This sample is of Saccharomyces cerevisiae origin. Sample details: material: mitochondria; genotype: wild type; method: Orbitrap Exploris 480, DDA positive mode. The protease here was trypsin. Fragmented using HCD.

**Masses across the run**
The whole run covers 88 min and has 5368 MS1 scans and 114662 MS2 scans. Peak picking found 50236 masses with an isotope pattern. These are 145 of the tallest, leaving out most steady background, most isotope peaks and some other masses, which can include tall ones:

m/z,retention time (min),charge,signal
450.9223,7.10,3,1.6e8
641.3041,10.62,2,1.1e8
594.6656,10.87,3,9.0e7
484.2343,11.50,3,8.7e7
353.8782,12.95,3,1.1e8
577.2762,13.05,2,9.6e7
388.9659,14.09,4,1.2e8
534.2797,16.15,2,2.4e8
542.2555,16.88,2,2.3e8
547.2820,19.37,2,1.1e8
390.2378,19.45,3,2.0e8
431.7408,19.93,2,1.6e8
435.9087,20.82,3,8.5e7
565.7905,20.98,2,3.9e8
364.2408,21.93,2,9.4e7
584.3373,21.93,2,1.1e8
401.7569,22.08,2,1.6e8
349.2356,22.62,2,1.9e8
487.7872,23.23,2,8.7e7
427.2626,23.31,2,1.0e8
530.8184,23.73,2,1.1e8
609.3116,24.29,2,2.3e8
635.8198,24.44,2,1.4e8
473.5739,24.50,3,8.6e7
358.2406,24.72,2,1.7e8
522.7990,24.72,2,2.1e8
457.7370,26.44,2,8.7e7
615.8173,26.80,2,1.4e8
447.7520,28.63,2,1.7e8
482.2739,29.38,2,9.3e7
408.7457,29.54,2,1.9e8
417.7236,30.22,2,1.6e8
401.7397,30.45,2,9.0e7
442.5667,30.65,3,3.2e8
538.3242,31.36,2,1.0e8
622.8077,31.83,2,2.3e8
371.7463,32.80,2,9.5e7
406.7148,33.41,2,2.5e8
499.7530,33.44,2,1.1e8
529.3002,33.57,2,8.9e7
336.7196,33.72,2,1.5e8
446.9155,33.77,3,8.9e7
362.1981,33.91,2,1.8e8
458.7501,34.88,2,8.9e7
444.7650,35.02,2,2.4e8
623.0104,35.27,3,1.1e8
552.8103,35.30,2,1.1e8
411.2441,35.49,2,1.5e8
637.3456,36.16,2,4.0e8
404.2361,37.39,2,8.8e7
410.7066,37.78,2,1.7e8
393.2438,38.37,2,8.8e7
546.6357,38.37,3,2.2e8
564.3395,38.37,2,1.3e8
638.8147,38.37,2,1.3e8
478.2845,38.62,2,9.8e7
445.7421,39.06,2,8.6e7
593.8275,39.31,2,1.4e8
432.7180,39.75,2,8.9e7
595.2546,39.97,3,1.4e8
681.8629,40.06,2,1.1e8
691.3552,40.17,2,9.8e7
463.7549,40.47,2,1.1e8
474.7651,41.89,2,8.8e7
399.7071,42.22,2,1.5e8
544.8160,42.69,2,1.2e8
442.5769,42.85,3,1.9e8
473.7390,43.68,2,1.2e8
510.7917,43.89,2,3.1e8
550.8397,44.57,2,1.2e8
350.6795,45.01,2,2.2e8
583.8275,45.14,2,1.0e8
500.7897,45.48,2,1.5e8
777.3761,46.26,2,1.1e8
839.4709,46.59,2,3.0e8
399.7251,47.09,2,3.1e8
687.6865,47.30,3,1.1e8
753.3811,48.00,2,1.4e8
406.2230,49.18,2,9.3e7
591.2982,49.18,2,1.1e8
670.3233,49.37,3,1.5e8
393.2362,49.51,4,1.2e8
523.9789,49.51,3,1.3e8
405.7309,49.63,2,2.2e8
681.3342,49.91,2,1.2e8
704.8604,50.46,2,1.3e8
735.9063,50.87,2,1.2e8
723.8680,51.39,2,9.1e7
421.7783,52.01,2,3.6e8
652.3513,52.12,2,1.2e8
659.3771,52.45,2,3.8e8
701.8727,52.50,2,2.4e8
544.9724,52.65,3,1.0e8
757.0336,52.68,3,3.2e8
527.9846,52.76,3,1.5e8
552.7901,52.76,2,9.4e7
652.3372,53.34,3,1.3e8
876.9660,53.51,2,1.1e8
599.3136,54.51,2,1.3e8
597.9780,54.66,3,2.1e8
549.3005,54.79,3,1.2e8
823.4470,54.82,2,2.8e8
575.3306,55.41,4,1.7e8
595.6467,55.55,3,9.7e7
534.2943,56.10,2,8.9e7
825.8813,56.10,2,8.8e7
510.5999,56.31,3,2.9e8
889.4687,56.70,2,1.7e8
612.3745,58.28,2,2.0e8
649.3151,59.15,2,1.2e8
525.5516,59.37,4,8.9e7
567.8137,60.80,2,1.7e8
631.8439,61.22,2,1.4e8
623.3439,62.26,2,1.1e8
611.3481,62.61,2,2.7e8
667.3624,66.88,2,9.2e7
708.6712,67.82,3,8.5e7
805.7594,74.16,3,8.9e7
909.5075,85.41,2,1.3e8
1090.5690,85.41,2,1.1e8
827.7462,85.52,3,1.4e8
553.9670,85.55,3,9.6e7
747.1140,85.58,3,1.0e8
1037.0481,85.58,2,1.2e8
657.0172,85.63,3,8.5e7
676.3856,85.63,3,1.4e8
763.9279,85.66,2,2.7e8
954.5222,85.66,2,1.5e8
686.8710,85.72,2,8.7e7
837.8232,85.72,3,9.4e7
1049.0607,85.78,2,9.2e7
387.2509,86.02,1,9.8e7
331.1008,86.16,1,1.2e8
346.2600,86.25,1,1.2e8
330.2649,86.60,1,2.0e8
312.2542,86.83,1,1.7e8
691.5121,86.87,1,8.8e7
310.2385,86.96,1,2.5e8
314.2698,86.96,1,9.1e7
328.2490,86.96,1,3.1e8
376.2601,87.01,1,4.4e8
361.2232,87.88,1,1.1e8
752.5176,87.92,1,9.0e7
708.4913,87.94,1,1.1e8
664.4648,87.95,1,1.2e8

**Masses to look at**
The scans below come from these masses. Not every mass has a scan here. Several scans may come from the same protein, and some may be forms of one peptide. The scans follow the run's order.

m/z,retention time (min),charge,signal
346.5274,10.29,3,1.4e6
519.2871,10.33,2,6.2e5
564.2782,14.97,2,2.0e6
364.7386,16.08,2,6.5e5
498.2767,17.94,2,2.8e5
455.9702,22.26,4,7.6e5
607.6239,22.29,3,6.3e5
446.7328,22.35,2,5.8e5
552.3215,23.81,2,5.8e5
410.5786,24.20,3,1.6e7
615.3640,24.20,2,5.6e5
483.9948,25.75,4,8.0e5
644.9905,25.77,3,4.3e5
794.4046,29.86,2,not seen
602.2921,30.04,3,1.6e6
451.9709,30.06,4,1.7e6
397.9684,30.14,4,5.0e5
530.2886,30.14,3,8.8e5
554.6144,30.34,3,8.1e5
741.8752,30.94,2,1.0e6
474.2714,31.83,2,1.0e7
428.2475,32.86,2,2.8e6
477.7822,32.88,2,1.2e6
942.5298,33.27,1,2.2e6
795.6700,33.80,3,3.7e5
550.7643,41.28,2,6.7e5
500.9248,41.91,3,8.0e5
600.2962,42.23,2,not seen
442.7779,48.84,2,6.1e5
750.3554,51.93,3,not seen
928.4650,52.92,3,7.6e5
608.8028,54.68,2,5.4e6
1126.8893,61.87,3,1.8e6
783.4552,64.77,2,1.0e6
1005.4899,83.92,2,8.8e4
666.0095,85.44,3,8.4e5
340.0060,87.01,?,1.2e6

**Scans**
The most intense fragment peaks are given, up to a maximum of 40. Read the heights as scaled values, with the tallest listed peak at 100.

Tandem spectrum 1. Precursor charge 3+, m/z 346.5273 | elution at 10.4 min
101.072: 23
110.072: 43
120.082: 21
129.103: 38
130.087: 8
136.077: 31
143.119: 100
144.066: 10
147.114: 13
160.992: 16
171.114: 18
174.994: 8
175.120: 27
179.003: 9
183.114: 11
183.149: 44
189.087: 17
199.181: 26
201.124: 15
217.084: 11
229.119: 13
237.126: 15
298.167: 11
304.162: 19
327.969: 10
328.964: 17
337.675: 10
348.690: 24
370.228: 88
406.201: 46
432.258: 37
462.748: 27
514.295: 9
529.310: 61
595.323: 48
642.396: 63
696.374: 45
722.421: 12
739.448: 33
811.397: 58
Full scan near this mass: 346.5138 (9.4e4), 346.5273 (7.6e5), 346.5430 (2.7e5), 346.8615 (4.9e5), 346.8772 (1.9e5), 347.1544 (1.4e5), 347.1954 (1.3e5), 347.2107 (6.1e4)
Suggested sequence: LIDTYKER
Probability: 0.99
Fragment assignments:
| m/z | ion |
|---|---|
| 175.120 | y1 |
| 304.162 | y2 |
| 432.258 | y3 |
| 595.323 | y4 |
| 298.167 | y4^2 |
| 696.374 | y5 |
| 348.690 | y5^2 |
| 811.397 | y6 |
| 406.201 | y6^2 |
| 462.748 | y7^2 |
| 199.181 | a2 |
| 136.077 | immonium Y |

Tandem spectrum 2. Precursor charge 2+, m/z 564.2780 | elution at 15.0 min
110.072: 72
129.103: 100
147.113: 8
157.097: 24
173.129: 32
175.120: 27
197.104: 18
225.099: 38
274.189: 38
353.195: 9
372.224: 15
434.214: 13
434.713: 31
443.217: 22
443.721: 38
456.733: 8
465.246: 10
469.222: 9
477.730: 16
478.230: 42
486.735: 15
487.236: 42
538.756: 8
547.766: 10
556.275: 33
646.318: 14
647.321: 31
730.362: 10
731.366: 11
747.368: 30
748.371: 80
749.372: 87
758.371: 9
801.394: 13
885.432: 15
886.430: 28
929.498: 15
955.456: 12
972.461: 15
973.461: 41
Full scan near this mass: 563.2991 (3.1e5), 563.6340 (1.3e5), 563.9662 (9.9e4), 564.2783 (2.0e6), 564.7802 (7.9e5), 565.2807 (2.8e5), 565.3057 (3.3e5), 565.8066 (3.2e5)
Suggested sequence: GVSHTNEEVR
Probability: 0.99
Fragment assignments:
| m/z | ion |
|---|---|
| 175.120 | y1 |
| 274.189 | y2 |
| 646.318 | y5 |
| 747.368 | y6 |
| 157.097 | b2 |
| 129.103 | a2 |
| 110.072 | immonium H |

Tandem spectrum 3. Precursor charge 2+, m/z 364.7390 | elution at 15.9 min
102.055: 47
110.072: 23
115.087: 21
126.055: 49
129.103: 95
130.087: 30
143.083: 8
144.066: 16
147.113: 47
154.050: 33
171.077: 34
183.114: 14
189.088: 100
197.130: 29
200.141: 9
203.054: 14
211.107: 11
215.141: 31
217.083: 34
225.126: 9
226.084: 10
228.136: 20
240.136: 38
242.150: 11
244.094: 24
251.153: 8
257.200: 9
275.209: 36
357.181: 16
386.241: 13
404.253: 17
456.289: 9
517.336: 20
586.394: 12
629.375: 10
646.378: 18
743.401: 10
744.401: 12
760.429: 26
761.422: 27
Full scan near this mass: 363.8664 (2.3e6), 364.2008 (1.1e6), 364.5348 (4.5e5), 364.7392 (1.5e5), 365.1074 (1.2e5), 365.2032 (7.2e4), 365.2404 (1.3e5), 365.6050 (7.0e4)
Suggested sequence: AALQVVK
Probability: 0.70
Fragment assignments:
| m/z | ion |
|---|---|
| 147.113 | y1 |
| 586.394 | y5 |
| 143.083 | b2 |
| 129.103 | y1-H2O |
| 130.087 | y1-NH3 |
| 456.289 | y4-NH3 |
| 115.087 | a2 |

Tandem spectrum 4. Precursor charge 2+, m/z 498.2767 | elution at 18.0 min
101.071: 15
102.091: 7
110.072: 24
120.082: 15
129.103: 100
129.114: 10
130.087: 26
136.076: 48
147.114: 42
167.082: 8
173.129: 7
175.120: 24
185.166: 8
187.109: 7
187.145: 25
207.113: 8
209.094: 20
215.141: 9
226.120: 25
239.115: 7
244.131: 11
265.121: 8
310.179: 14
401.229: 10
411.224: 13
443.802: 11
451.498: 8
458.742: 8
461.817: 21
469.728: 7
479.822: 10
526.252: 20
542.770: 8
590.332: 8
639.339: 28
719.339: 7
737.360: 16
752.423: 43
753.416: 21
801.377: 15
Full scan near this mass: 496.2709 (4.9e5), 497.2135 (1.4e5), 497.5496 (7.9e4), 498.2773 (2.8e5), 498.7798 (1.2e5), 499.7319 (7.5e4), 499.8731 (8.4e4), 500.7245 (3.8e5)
Suggested sequence: DKLIDTYK
Probability: 0.99
Fragment assignments:
| m/z | ion |
|---|---|
| 147.114 | y1 |
| 310.179 | y2 |
| 411.224 | y3 |
| 526.252 | y4 |
| 639.339 | y5 |
| 752.423 | y6 |
| 244.131 | b2 |
| 129.103 | y1-H2O |
| 130.087 | y1-NH3 |
| 226.120 | b2-H2O |
| 136.076 | immonium Y |

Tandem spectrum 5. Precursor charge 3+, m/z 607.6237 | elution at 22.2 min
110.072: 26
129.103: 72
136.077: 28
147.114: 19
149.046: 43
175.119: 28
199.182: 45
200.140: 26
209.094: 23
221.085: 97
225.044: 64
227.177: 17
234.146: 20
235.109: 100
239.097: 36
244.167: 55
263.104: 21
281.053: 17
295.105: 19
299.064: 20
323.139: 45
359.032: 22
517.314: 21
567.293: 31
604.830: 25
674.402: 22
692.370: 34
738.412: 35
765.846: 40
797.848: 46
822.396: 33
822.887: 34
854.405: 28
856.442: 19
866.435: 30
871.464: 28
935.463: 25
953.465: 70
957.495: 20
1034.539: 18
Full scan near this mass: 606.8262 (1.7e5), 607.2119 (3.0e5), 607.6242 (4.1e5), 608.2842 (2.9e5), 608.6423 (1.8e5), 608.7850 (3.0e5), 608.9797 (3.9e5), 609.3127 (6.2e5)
Suggested sequence: ILDEDHYGM(+15.99)VDVKDR
Probability: 0.90
Fragment assignments:
| m/z | ion |
|---|---|
| 175.119 | y1 |
| 517.314 | y4 |
| 935.463 | y8 |
| 797.848 | y13^2 |
| 854.405 | y14^2 |
| 227.177 | b2 |
| 871.464 | y8-CH4SO |
| 1034.539 | y9-CH4SO |
| 765.846 | y13-CH4SO^2 |
| 822.396 | y14-CH4SO^2 |
| 199.182 | a2 |
| 110.072 | immonium H |
| 136.077 | immonium Y |

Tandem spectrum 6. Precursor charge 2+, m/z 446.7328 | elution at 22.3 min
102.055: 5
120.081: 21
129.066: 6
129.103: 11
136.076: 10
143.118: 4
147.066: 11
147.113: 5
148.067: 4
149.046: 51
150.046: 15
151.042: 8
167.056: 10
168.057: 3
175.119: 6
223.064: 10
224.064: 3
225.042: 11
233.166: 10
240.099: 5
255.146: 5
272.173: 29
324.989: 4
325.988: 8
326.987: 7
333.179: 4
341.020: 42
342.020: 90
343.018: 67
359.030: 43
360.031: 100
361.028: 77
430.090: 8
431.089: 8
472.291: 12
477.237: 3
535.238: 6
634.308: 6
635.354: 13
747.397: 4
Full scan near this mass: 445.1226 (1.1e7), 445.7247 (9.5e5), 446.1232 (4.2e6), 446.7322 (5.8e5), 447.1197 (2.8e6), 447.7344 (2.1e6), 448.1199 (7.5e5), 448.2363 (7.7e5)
Suggested sequence: EQYSIPR
Probability: 0.90
Fragment assignments:
| m/z | ion |
|---|---|
| 175.119 | y1 |
| 272.173 | y2 |
| 472.291 | y4 |
| 635.354 | y5 |
| 255.146 | y2-NH3 |
| 240.099 | b2-H2O |
| 102.055 | a1 |
| 136.076 | immonium Y |

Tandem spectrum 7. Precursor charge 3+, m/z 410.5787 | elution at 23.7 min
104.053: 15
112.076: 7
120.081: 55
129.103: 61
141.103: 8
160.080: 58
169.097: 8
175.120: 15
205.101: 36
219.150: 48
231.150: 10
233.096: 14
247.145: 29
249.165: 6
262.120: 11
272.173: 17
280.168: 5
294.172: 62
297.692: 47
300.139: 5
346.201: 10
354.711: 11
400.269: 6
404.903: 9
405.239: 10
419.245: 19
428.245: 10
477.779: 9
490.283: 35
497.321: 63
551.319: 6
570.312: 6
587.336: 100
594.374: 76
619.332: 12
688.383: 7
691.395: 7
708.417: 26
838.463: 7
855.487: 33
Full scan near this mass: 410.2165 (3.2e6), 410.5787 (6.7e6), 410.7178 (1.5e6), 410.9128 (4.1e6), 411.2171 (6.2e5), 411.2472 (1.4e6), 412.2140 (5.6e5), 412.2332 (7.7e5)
Suggested sequence: KFVFNPPKPR
Probability: 0.99
Fragment assignments:
| m/z | ion |
|---|---|
| 175.120 | y1 |
| 272.173 | y2 |
| 400.269 | y3 |
| 497.321 | y4 |
| 249.165 | y4^2 |
| 594.374 | y5 |
| 297.692 | y5^2 |
| 708.417 | y6 |
| 354.711 | y6^2 |
| 855.487 | y7 |
| 428.245 | y7^2 |
| 477.779 | y8^2 |
| 551.319 | y9^2 |
| 691.395 | y6-NH3 |
| 346.201 | y6-NH3^2 |
| 838.463 | y7-NH3 |
| 619.332 | b5-NH3 |
| 404.903 | p-NH3^3 |
| 219.150 | int. FV-CO |
| 247.145 | int. FV |
| 262.120 | int. FN |
| 120.081 | immonium F |
| 405.239 | p-NH3^3 13C |
Probably co-isolated: MTPAMIR (2+), giving b2 233.096, y3 419.245, y4 490.283, y5 587.336, y6 688.383

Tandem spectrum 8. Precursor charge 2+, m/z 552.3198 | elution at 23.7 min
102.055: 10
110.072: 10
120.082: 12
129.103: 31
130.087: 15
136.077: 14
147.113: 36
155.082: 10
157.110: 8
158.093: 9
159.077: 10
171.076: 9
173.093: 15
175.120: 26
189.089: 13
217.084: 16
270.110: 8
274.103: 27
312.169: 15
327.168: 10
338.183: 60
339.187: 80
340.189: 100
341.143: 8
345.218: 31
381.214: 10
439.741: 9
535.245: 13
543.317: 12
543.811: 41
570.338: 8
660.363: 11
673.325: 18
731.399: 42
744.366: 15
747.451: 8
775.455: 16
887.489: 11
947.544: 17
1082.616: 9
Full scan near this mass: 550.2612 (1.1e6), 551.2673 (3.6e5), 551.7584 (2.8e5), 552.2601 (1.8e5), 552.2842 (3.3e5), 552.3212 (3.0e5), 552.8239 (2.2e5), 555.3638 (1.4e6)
Suggested sequence: RTYIGALPGR
Probability: 0.90
Fragment assignments:
| m/z | ion |
|---|---|
| 175.120 | y1 |
| 570.338 | y6 |
| 947.544 | y9 |
| 775.455 | b7 |
| 157.110 | y1-H2O |
| 158.093 | y1-NH3 |
| 312.169 | y3-NH3 |
| 747.451 | a7 |
| 543.317 | p-H2O^2 |
| 543.811 | p-NH3^2 |
| 136.077 | immonium Y |

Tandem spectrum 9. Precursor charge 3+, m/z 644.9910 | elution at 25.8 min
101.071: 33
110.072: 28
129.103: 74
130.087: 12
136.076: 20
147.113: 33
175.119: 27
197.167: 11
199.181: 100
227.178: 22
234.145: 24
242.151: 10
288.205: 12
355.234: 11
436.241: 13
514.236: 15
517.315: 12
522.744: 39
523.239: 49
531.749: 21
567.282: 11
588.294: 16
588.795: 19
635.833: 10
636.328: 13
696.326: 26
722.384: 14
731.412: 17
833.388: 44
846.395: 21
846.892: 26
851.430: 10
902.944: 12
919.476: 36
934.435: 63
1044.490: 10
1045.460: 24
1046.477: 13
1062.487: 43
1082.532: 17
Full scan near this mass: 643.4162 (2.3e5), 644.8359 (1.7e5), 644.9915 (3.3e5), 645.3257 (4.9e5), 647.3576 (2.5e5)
Suggested sequence: KILDEDHYGMVDVKDR
Probability: 0.90
Fragment assignments:
| m/z | ion |
|---|---|
| 175.119 | y1 |
| 517.315 | y4 |
| 731.412 | y6 |
| 919.476 | y8 |
| 1082.532 | y9 |
| 846.395 | y14^2 |
| 902.944 | y15^2 |
| 851.430 | b7 |
| 110.072 | immonium H |
| 136.076 | immonium Y |
| 846.892 | y14^2 13C |

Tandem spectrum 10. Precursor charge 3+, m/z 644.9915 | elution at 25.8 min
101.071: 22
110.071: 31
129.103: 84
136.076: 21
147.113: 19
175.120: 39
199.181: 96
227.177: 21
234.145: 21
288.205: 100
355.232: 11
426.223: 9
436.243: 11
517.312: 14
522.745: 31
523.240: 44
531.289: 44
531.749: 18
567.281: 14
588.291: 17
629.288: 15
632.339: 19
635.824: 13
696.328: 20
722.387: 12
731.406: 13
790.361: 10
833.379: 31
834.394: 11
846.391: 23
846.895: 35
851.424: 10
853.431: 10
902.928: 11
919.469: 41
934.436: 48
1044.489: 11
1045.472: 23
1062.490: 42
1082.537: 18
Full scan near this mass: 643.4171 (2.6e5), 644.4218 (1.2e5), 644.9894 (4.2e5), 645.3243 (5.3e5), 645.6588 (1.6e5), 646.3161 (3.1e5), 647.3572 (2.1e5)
Same precursor as scan 9 and at about the same time. Shared peaks include scan 9's b7, y1, y4, y6, y8, y9, y14^2 and y15^2.
Suggested sequence: KILDEDHYGMVDVKDR
Probability: 0.99
Fragment assignments:
| m/z | ion |
|---|---|
| 175.120 | y1 |
| 517.312 | y4 |
| 632.339 | y5 |
| 731.406 | y6 |
| 919.469 | y8 |
| 1082.537 | y9 |
| 846.391 | y14^2 |
| 902.928 | y15^2 |
| 851.424 | b7 |
| 426.223 | b7^2 |
| 834.394 | b7-NH3 |
| 110.071 | immonium H |
| 136.076 | immonium Y |
| 846.895 | y14^2 13C |

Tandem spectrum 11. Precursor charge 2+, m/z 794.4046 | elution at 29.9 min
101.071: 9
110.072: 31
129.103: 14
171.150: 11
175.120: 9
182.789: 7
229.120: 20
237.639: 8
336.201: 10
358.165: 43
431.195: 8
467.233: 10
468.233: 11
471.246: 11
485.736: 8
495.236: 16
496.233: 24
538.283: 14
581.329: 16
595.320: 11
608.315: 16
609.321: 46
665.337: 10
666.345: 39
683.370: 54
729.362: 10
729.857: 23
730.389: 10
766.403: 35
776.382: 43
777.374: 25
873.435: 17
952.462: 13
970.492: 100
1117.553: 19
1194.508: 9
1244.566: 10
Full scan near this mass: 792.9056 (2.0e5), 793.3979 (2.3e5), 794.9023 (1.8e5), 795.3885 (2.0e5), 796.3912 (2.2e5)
Suggested sequence: IDELFPPNEEKEK
Probability: 0.99
Fragment assignments:
| m/z | ion |
|---|---|
| 776.382 | y6 |
| 873.435 | y7 |
| 970.492 | y8 |
| 485.736 | y8^2 |
| 1117.553 | y9 |
| 229.120 | b2 |
| 358.165 | b3 |
| 471.246 | b4 |
| 129.103 | y1-H2O |
| 952.462 | y8-H2O |

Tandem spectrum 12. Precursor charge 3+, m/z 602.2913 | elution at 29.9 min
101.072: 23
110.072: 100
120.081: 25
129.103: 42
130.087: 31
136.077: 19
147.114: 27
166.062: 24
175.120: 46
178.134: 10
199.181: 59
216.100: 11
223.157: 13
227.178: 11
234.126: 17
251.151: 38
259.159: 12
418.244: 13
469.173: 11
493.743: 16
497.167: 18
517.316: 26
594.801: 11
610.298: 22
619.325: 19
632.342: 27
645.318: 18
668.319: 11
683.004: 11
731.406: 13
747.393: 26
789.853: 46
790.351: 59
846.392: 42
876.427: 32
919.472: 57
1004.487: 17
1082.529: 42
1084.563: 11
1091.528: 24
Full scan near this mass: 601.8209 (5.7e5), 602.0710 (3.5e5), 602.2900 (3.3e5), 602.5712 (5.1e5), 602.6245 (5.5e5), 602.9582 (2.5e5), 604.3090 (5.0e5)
Relative to scan 5, this peptide measures about 16.00 Da lighter. Shared peaks include scan 5's b2, y1 and y4. Shifted by that mass, divided by the ion's charge: that scan's y8 to 919.472, y13^2 to 789.853, y14^2 to 846.392.
Suggested sequence: ILDEDHYGMVDVKDR
Probability: 0.99
Fragment assignments:
| m/z | ion |
|---|---|
| 175.120 | y1 |
| 418.244 | y3 |
| 517.316 | y4 |
| 259.159 | y4^2 |
| 632.342 | y5 |
| 731.406 | y6 |
| 919.472 | y8 |
| 1082.529 | y9 |
| 610.298 | y10^2 |
| 789.853 | y13^2 |
| 846.392 | y14^2 |
| 227.178 | b2 |
| 199.181 | a2 |
| 497.167 | int. DEDH |
| 110.072 | immonium H |
| 136.077 | immonium Y |
| 790.351 | y13^2 13C |

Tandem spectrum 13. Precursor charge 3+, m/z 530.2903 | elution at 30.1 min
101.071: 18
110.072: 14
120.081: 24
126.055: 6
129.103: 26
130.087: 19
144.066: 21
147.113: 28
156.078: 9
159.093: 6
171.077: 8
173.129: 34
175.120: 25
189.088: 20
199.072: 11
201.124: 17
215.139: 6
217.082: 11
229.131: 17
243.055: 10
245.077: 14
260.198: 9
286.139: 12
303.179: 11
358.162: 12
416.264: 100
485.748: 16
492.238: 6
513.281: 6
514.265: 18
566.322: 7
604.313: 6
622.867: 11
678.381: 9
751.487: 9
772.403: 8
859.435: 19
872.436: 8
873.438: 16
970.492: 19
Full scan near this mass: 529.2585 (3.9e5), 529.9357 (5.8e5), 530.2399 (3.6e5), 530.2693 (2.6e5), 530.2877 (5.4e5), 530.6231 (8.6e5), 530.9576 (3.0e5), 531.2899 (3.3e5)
Suggested sequence: DTQLNEHHLQLLK
Probability: 0.99
Fragment assignments:
| m/z | ion |
|---|---|
| 147.113 | y1 |
| 260.198 | y2 |
| 751.487 | y6 |
| 566.322 | y9^2 |
| 622.867 | y10^2 |
| 217.082 | b2 |
| 129.103 | y1-H2O |
| 130.087 | y1-NH3 |
| 678.381 | y11-NH3^2 |
| 199.072 | b2-H2O |
| 189.088 | a2 |
| 101.071 | immonium Q |
| 110.072 | immonium H |

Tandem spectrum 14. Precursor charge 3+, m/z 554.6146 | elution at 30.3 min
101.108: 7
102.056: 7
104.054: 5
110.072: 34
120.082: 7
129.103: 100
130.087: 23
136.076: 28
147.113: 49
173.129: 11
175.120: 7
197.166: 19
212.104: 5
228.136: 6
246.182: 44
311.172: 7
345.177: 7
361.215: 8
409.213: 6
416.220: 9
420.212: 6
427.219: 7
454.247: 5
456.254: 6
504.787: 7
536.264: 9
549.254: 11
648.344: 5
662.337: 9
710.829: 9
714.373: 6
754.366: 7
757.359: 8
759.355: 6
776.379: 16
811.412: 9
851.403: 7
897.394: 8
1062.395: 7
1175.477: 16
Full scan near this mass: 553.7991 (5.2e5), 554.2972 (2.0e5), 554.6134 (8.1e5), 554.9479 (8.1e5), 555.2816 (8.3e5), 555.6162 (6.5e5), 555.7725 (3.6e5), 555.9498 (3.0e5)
Compared with scan 9, this peptide measures about 271.13 Da lighter. Shifted by that mass, divided by the ion's charge: that scan's y4 to 246.182 (y2 here), y8 to 648.344 (y6 here), y9 to 811.412 (y7 here), y14^2 to 710.829 (y12^2 here).
Suggested sequence: KILDEDHYGMVDVK
Probability: 0.99
Fragment assignments:
| m/z | ion |
|---|---|
| 147.113 | y1 |
| 246.182 | y2 |
| 361.215 | y3 |
| 648.344 | y6 |
| 811.412 | y7 |
| 710.829 | y12^2 |
| 714.373 | b6 |
| 536.264 | b9^2 |
| 129.103 | y1-H2O |
| 130.087 | y1-NH3 |
| 101.108 | a1 |
| 102.056 | immonium E |
| 104.054 | immonium M |
| 110.072 | immonium H |
| 136.076 | immonium Y |

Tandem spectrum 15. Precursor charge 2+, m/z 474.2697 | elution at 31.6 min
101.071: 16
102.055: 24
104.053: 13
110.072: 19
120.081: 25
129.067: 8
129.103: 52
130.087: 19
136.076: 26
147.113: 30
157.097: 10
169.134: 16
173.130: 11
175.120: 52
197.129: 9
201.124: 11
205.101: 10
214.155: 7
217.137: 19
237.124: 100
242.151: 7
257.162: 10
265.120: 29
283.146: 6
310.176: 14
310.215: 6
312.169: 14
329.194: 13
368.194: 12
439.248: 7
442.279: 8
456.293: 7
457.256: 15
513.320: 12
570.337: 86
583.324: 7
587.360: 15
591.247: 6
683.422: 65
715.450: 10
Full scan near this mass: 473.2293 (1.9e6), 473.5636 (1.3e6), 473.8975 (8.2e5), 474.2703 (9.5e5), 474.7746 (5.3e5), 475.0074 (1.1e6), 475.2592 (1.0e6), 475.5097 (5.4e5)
Suggested sequence: TYIGALPGR
Probability: 0.99
Fragment assignments:
| m/z | ion |
|---|---|
| 175.120 | y1 |
| 329.194 | y3 |
| 442.279 | y4 |
| 513.320 | y5 |
| 257.162 | y5^2 |
| 570.337 | y6 |
| 683.422 | y7 |
| 265.120 | b2 |
| 312.169 | y3-NH3 |
| 237.124 | a2 |
| 101.071 | int. GA-CO |
| 129.067 | int. GA |
| 242.151 | int. IGA |
| 136.076 | immonium Y |

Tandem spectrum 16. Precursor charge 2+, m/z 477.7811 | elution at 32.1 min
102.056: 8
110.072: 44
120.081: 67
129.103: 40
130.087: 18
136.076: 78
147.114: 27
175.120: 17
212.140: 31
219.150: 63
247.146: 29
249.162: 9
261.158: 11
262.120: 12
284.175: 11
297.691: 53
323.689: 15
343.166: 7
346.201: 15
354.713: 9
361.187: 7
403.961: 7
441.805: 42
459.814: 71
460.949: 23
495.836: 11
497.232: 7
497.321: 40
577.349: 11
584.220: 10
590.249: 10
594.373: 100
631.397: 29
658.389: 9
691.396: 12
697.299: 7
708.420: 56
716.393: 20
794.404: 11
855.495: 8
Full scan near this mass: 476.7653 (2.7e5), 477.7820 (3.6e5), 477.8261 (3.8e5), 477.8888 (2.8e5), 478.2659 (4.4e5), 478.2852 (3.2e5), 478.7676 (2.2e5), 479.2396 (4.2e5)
Relative to scan 7, the neutral mass is about 275.17 Da lighter. Shared peaks include that scan's y1, y4, y4^2, y5, y5^2, y6, y6^2 and y7.
Suggested sequence: VFNPPKPR
Probability: 0.99
Fragment assignments:
| m/z | ion |
|---|---|
| 175.120 | y1 |
| 497.321 | y4 |
| 249.162 | y4^2 |
| 594.373 | y5 |
| 297.691 | y5^2 |
| 708.420 | y6 |
| 354.713 | y6^2 |
| 855.495 | y7 |
| 247.146 | b2 |
| 361.187 | b3 |
| 577.349 | y5-NH3 |
| 691.396 | y6-NH3 |
| 346.201 | y6-NH3^2 |
| 219.150 | a2 |
| 262.120 | int. FN |
| 120.081 | immonium F |

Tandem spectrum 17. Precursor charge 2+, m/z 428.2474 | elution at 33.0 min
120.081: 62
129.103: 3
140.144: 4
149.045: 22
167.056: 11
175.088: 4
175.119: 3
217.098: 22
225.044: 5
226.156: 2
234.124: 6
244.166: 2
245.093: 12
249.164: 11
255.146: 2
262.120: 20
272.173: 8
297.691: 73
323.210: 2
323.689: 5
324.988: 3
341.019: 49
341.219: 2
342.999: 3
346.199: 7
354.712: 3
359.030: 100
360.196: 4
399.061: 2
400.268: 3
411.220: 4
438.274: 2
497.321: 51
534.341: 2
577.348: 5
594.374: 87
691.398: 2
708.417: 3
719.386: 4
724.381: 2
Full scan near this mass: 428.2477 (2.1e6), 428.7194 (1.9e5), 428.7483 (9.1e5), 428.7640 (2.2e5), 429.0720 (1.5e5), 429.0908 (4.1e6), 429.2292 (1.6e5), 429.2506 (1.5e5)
Relative to scan 16, this peptide measures about 99.07 Da lighter. The two peak together, so the shorter may have broken off the longer in the ion source. Shared peaks include scan 16's y1, y4, y4^2, y5, y5^2, y6 and y6^2. Moved by the same mass: scan 16's b3 to 262.120 (b2 here).
Suggested sequence: FNPPKPR
Probability: 0.99
Fragment assignments:
| m/z | ion |
|---|---|
| 175.119 | y1 |
| 272.173 | y2 |
| 400.268 | y3 |
| 497.321 | y4 |
| 249.164 | y4^2 |
| 594.374 | y5 |
| 297.691 | y5^2 |
| 708.417 | y6 |
| 354.712 | y6^2 |
| 262.120 | b2 |
| 255.146 | y2-NH3 |
| 577.348 | y5-NH3 |
| 691.398 | y6-NH3 |
| 346.199 | y6-NH3^2 |
| 245.093 | b2-NH3 |
| 234.124 | a2 |
| 226.156 | int. PK |
| 323.210 | int. PPK |
| 120.081 | immonium F |

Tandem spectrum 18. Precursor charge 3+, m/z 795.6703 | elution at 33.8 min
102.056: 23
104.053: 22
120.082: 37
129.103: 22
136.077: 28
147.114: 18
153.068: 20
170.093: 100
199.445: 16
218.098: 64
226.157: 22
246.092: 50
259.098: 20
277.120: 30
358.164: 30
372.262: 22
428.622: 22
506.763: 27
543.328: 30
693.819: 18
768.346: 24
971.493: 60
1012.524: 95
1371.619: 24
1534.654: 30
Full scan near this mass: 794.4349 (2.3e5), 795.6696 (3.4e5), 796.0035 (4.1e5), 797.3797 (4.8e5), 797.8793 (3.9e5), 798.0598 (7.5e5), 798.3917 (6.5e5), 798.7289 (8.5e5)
Suggested sequence: NMAEEFEYDDEPDEQGNPKK
Probability: 0.90
Fragment assignments:
| m/z | ion |
|---|---|
| 147.114 | y1 |
| 372.262 | y3 |
| 543.328 | y5 |
| 1012.524 | y9 |
| 506.763 | y9^2 |
| 1371.619 | y12 |
| 1534.654 | y13 |
| 246.092 | b2 |
| 129.103 | y1-H2O |
| 218.098 | a2 |
| 226.157 | int. PK |
| 277.120 | int. EF |
| 102.056 | immonium E |
| 104.053 | immonium M |
| 120.082 | immonium F |
| 136.077 | immonium Y |

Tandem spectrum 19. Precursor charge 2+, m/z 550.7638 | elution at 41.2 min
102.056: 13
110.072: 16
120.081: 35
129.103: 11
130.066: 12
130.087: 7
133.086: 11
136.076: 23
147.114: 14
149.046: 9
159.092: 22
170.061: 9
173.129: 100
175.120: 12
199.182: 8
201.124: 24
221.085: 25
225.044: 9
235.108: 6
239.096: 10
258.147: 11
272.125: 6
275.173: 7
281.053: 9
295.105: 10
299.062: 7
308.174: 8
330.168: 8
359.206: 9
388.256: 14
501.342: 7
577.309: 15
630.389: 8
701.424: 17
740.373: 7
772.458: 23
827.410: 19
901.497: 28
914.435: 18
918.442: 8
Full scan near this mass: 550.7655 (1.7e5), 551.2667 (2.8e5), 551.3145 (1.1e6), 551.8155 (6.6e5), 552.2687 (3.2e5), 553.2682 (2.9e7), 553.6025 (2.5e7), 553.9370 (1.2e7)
Suggested sequence: WSSYAFPSR
Probability: 0.99
Fragment assignments:
| m/z | ion |
|---|---|
| 175.120 | y1 |
| 359.206 | y3 |
| 577.309 | y5 |
| 740.373 | y6 |
| 827.410 | y7 |
| 914.435 | y8 |
| 120.081 | immonium F |
| 136.076 | immonium Y |
| 159.092 | immonium W |

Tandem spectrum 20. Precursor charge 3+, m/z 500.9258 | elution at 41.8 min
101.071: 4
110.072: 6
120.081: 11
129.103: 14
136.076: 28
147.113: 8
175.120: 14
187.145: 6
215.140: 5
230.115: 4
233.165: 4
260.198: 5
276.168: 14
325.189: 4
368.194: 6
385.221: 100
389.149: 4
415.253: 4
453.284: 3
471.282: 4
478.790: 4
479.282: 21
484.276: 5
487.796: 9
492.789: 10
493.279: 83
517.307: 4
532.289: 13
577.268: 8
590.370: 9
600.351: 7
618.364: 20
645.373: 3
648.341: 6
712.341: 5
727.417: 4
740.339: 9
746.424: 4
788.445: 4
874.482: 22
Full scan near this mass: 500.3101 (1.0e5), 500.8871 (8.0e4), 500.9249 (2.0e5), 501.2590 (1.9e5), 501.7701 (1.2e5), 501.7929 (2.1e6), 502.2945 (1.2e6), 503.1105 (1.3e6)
Suggested sequence: QREYYLMEQLK
Probability: 0.90
Fragment assignments:
| m/z | ion |
|---|---|
| 147.113 | y1 |
| 260.198 | y2 |
| 648.341 | y5 |
| 740.339 | b5 |
| 129.103 | y1-H2O |
| 101.071 | a1 |
| 712.341 | a5 |
| 136.076 | immonium Y |

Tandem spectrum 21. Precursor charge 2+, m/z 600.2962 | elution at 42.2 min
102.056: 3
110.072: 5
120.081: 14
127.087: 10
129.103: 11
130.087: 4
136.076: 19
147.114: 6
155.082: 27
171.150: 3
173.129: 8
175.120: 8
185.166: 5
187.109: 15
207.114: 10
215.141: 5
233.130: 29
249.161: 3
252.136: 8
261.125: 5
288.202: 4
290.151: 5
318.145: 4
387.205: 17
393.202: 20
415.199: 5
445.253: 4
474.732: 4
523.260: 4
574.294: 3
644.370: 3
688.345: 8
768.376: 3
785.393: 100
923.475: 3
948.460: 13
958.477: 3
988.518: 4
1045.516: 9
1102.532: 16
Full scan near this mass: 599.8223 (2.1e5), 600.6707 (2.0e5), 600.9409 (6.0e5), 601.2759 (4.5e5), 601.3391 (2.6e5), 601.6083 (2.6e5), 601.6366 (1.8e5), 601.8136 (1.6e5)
Suggested sequence: PGPYPNEQAAR
Probability: 0.99
Fragment assignments:
| m/z | ion |
|---|---|
| 175.120 | y1 |
| 445.253 | y4 |
| 574.294 | y5 |
| 688.345 | y6 |
| 785.393 | y7 |
| 393.202 | y7^2 |
| 948.460 | y8 |
| 474.732 | y8^2 |
| 1045.516 | y9 |
| 523.260 | y9^2 |
| 1102.532 | y10 |
| 155.082 | b2 |
| 252.136 | b3 |
| 415.199 | b4 |
| 127.087 | a2 |
| 387.205 | a4 |
| 233.130 | int. PY-CO |
| 261.125 | int. PY |
| 318.145 | int. GPY |
| 102.056 | immonium E |
| 136.076 | immonium Y |

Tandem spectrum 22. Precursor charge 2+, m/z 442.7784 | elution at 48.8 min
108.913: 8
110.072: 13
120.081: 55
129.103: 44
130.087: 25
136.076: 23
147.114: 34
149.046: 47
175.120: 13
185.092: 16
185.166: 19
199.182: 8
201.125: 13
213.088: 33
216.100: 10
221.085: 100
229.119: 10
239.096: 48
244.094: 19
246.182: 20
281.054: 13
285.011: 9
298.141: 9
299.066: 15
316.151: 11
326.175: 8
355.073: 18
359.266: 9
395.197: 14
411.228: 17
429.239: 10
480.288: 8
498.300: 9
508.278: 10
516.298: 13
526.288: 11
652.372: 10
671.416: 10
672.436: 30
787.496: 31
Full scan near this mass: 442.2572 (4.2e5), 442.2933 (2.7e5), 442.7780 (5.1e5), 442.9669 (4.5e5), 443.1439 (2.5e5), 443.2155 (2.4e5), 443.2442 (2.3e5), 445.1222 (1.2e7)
Suggested sequence: PDLSLIVK
Probability: 0.99
Fragment assignments:
| m/z | ion |
|---|---|
| 147.114 | y1 |
| 246.182 | y2 |
| 359.266 | y3 |
| 787.496 | y7 |
| 213.088 | b2 |
| 326.175 | b3 |
| 526.288 | b5 |
| 129.103 | y1-H2O |
| 130.087 | y1-NH3 |
| 395.197 | b4-H2O |
| 508.278 | b5-H2O |
| 185.092 | a2 |
| 298.141 | int. DLS-H2O |
| 316.151 | int. DLS |
| 429.239 | int. DLSL |

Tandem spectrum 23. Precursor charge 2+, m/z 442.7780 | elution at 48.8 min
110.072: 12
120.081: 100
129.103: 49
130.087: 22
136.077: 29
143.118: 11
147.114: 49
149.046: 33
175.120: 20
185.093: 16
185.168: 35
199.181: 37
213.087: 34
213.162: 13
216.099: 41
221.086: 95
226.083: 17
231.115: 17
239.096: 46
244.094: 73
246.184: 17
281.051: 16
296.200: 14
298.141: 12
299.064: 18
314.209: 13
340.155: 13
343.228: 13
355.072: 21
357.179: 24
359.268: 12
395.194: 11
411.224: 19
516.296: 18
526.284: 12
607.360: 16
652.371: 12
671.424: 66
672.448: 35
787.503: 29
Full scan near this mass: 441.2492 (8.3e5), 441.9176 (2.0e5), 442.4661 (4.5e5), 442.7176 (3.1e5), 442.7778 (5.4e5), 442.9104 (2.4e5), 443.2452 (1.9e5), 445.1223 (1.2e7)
Same precursor as scan 22 and at about the same time. Recurring here: scan 22's b2, b5, y1, y2, y3 and y7.
Suggested sequence: PDLSLIVK
Probability: 0.99
Fragment assignments:
| m/z | ion |
|---|---|
| 147.114 | y1 |
| 246.184 | y2 |
| 359.268 | y3 |
| 787.503 | y7 |
| 213.087 | b2 |
| 526.284 | b5 |
| 129.103 | y1-H2O |
| 130.087 | y1-NH3 |
| 395.194 | b4-H2O |
| 185.093 | a2 |

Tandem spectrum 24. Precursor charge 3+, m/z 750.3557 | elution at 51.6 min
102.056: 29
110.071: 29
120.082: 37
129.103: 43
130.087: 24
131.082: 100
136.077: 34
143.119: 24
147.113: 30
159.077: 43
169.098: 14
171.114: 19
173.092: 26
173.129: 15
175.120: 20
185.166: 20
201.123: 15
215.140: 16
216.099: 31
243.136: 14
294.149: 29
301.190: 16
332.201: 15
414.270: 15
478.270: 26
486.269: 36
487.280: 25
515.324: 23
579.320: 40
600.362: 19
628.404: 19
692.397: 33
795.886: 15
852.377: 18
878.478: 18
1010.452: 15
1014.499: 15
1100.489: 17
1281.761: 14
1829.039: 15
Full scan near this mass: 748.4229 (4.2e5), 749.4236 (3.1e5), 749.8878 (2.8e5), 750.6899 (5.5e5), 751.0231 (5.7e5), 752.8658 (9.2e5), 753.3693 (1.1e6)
Suggested sequence: SAGLENSHVDMTEDAITALM(+15.99)K
Probability: 0.99
Fragment assignments:
| m/z | ion |
|---|---|
| 147.113 | y1 |
| 294.149 | y2 |
| 478.270 | y4 |
| 579.320 | y5 |
| 692.397 | y6 |
| 878.478 | y8 |
| 795.886 | y14^2 |
| 159.077 | b2 |
| 216.099 | b3 |
| 1010.452 | b10 |
| 129.103 | y1-H2O |
| 130.087 | y1-NH3 |
| 414.270 | y4-CH4SO |
| 515.324 | y5-CH4SO |
| 628.404 | y6-CH4SO |
| 131.082 | a2 |
| 143.119 | int. GL-CO |
| 171.114 | int. GL |
| 173.092 | int. TA |
| 215.140 | int. IT |
| 243.136 | int. LE |
| 102.056 | immonium E |
| 110.071 | immonium H |

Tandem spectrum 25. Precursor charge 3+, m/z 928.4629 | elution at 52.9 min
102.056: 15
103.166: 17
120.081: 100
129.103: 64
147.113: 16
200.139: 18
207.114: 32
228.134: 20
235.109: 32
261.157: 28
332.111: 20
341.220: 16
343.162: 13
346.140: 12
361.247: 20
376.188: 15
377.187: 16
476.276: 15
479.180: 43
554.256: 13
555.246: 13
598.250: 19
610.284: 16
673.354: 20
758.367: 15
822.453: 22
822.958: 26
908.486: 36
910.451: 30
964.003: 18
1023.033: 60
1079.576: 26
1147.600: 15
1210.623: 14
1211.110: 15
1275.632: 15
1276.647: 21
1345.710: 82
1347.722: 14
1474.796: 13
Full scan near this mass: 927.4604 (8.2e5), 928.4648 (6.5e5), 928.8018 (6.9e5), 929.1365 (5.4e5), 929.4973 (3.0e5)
Suggested sequence: FSEDFITQGN(+0.98)GLKPTTSQNQLDTIK
Probability: 0.95
Fragment assignments:
| m/z | ion |
|---|---|
| 147.113 | y1 |
| 361.247 | y3 |
| 476.276 | y4 |
| 1147.600 | y10 |
| 1345.710 | y12 |
| 673.354 | y12^2 |
| 822.453 | y15^2 |
| 908.486 | y17^2 |
| 1023.033 | y19^2 |
| 1079.576 | y20^2 |
| 1210.623 | y22^2 |
| 235.109 | b2 |
| 479.180 | b4 |
| 129.103 | y1-H2O |
| 964.003 | y18-NH3^2 |
| 346.140 | b3-H2O |
| 207.114 | a2 |
| 332.111 | int. SED |
| 343.162 | int. GN(+0.98)GL |
| 376.188 | int. DFI |
| 102.056 | immonium E |
| 120.081 | immonium F |
| 822.958 | y15^2 13C |

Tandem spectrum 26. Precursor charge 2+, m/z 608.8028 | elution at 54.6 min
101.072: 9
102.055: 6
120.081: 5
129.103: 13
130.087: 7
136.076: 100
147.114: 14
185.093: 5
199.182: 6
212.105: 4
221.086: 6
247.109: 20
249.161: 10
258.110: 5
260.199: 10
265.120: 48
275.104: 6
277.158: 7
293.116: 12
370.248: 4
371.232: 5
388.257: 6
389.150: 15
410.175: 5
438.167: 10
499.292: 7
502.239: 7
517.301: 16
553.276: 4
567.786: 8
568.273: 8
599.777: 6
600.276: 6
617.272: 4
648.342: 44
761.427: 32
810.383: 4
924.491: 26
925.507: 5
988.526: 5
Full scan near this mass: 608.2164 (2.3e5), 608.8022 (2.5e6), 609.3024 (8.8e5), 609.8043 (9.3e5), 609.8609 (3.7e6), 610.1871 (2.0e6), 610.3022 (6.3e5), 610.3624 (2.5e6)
Relative to scan 20, this peptide measures about 284.16 Da lighter. Recurring here: that scan's y1, y2 and y5.
Suggested sequence: EYYLMEQLK
Probability: 0.99
Fragment assignments:
| m/z | ion |
|---|---|
| 147.114 | y1 |
| 260.199 | y2 |
| 388.257 | y3 |
| 517.301 | y4 |
| 648.342 | y5 |
| 761.427 | y6 |
| 924.491 | y7 |
| 293.116 | b2 |
| 129.103 | y1-H2O |
| 130.087 | y1-NH3 |
| 370.248 | y3-H2O |
| 371.232 | y3-NH3 |
| 499.292 | y4-H2O |
| 275.104 | b2-H2O |
| 438.167 | b3-H2O |
| 102.055 | a1 |
| 265.120 | a2 |
| 249.161 | int. YL-CO |
| 258.110 | int. EQ |
| 277.158 | int. YL |
| 389.150 | int. MEQ |
| 502.239 | int. LMEQ |
| 101.072 | immonium Q |
| 136.076 | immonium Y |

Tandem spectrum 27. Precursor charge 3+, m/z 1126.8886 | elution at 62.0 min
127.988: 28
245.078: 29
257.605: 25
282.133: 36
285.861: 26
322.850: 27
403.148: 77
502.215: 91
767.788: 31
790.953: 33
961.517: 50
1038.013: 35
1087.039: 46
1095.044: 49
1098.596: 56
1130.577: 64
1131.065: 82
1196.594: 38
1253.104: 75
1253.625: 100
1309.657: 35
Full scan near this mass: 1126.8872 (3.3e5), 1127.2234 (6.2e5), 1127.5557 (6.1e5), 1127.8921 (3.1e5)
Suggested sequence: no confident match

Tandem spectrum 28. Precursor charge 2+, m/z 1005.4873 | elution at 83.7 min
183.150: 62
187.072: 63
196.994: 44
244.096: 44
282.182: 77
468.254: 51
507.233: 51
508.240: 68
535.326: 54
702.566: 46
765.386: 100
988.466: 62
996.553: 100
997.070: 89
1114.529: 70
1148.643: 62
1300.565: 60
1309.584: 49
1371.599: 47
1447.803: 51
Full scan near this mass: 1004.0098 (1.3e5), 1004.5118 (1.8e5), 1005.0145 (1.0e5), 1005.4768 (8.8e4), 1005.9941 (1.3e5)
Suggested sequence: EGLEPLAADWYN(+0.98)DIFQK
Probability: 0.60
Fragment assignments:
| m/z | ion |
|---|---|
| 535.326 | y4 |
| 765.386 | y6 |
| 1114.529 | y8 |
| 1300.565 | y10 |
| 1371.599 | y11 |
| 187.072 | b2 |
| 508.240 | b5-H2O |
| 282.182 | int. PLA |

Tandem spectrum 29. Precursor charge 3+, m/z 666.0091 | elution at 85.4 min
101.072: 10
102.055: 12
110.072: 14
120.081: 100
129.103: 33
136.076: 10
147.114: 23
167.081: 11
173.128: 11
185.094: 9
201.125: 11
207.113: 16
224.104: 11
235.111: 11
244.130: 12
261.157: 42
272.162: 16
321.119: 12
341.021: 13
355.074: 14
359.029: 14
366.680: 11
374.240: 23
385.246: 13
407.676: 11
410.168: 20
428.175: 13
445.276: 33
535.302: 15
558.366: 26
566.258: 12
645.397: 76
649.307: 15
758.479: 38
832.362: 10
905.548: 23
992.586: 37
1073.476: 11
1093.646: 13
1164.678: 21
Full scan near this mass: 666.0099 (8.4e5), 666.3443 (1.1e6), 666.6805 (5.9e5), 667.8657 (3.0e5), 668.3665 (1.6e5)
Suggested sequence: DGPSAGVTM(+15.99)ATSFLSLALNK
Probability: 0.99
Fragment assignments:
| m/z | ion |
|---|---|
| 147.114 | y1 |
| 261.157 | y2 |
| 374.240 | y3 |
| 445.276 | y4 |
| 558.366 | y5 |
| 645.397 | y6 |
| 758.479 | y7 |
| 905.548 | y8 |
| 992.586 | y9 |
| 1093.646 | y10 |
| 1164.678 | y11 |
| 428.175 | b5 |
| 832.362 | b9 |
| 129.103 | y1-H2O |
| 244.130 | y2-NH3 |
| 410.168 | b5-H2O |
| 566.258 | b7-H2O |
| 1073.476 | b12-H2O |
| 167.081 | int. PS-H2O |
| 173.128 | int. VT-CO |
| 185.094 | int. PS |
| 201.125 | int. VT |
| 207.113 | int. SF-CO |
| 235.111 | int. SF |
| 272.162 | int. SLA |
| 385.246 | int. LSLA |
| 120.081 | immonium F |

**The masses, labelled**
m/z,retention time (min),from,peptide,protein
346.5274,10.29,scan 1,LIDTYKER,PIM1
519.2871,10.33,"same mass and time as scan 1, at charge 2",LIDTYKER,PIM1
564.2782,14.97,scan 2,GVSHTNEEVR,CYT1
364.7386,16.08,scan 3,AALQVVK (uncertain),"PIM1, if the peptide is right"
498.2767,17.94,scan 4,DKLIDTYK,PIM1
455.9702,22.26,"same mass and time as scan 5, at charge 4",ILDEDHYGM(+15.99)VDVKDR,PIM1
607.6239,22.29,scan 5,ILDEDHYGM(+15.99)VDVKDR,PIM1
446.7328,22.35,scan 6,EQYSIPR,PIM1
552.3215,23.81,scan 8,RTYIGALPGR,PIM1
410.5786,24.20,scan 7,KFVFNPPKPR,CYT1
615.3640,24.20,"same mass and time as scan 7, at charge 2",KFVFNPPKPR,CYT1
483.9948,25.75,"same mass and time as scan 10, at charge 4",KILDEDHYGMVDVKDR,PIM1
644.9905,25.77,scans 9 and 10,KILDEDHYGMVDVKDR,PIM1
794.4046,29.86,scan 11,IDELFPPNEEKEK,PIM1
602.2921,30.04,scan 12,ILDEDHYGMVDVKDR,PIM1
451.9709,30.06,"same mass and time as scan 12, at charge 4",ILDEDHYGMVDVKDR,PIM1
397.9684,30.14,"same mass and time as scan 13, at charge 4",DTQLNEHHLQLLK,YLR283W
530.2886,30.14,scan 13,DTQLNEHHLQLLK,YLR283W
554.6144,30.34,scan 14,KILDEDHYGMVDVK,PIM1
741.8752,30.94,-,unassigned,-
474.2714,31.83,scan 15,TYIGALPGR,PIM1
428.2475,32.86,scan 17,FNPPKPR,CYT1
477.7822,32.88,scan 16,VFNPPKPR,CYT1
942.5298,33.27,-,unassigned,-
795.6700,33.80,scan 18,NMAEEFEYDDEPDEQGNPKK,CYT1
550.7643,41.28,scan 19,WSSYAFPSR,ISA1
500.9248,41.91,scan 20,QREYYLMEQLK,PIM1
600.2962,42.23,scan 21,PGPYPNEQAAR,CYT1
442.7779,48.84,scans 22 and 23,PDLSLIVK,CYT1
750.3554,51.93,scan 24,SAGLENSHVDMTEDAITALM(+15.99)K,PIM1
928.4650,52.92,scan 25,FSEDFITQGN(+0.98)GLKPTTSQNQLDTIK,YLR283W
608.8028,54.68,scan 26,EYYLMEQLK,PIM1
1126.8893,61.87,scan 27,unassigned,-
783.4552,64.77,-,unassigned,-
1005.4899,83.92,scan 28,EGLEPLAADWYN(+0.98)DIFQK (uncertain),"PIM1, if the peptide is right"
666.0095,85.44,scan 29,DGPSAGVTM(+15.99)ATSFLSLALNK,PIM1
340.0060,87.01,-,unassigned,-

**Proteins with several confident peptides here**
- Scans 1, 4, 5, 6, 8, 9, 10, 11, 12, 14, 15, 20, 24, 26 and 29: 13 peptides of Lon protease homolog, mitochondrial (PIM1, P36775). These scans cover residues 280-292, 501-511, 524-533, 585-591, 594-609, 672-681, 791-811 and 1012-1031 of its 1133 residues. Scans 3 and 28 may belong here too.
- Scans 2, 7, 16, 17, 18, 21, 22 and 23: 7 peptides of Cytochrome c1, heme protein, mitochondrial (CYT1, P07143). These scans cover residues 117-146, 156-166, 175-182 and 299-308 of its 309 residues.
- Scans 13 and 25: 2 peptides of Uncharacterized protein YLR283W, mitochondrial (YLR283W, Q05867). These scans cover residues 82-106 and 174-186 of its 314 residues.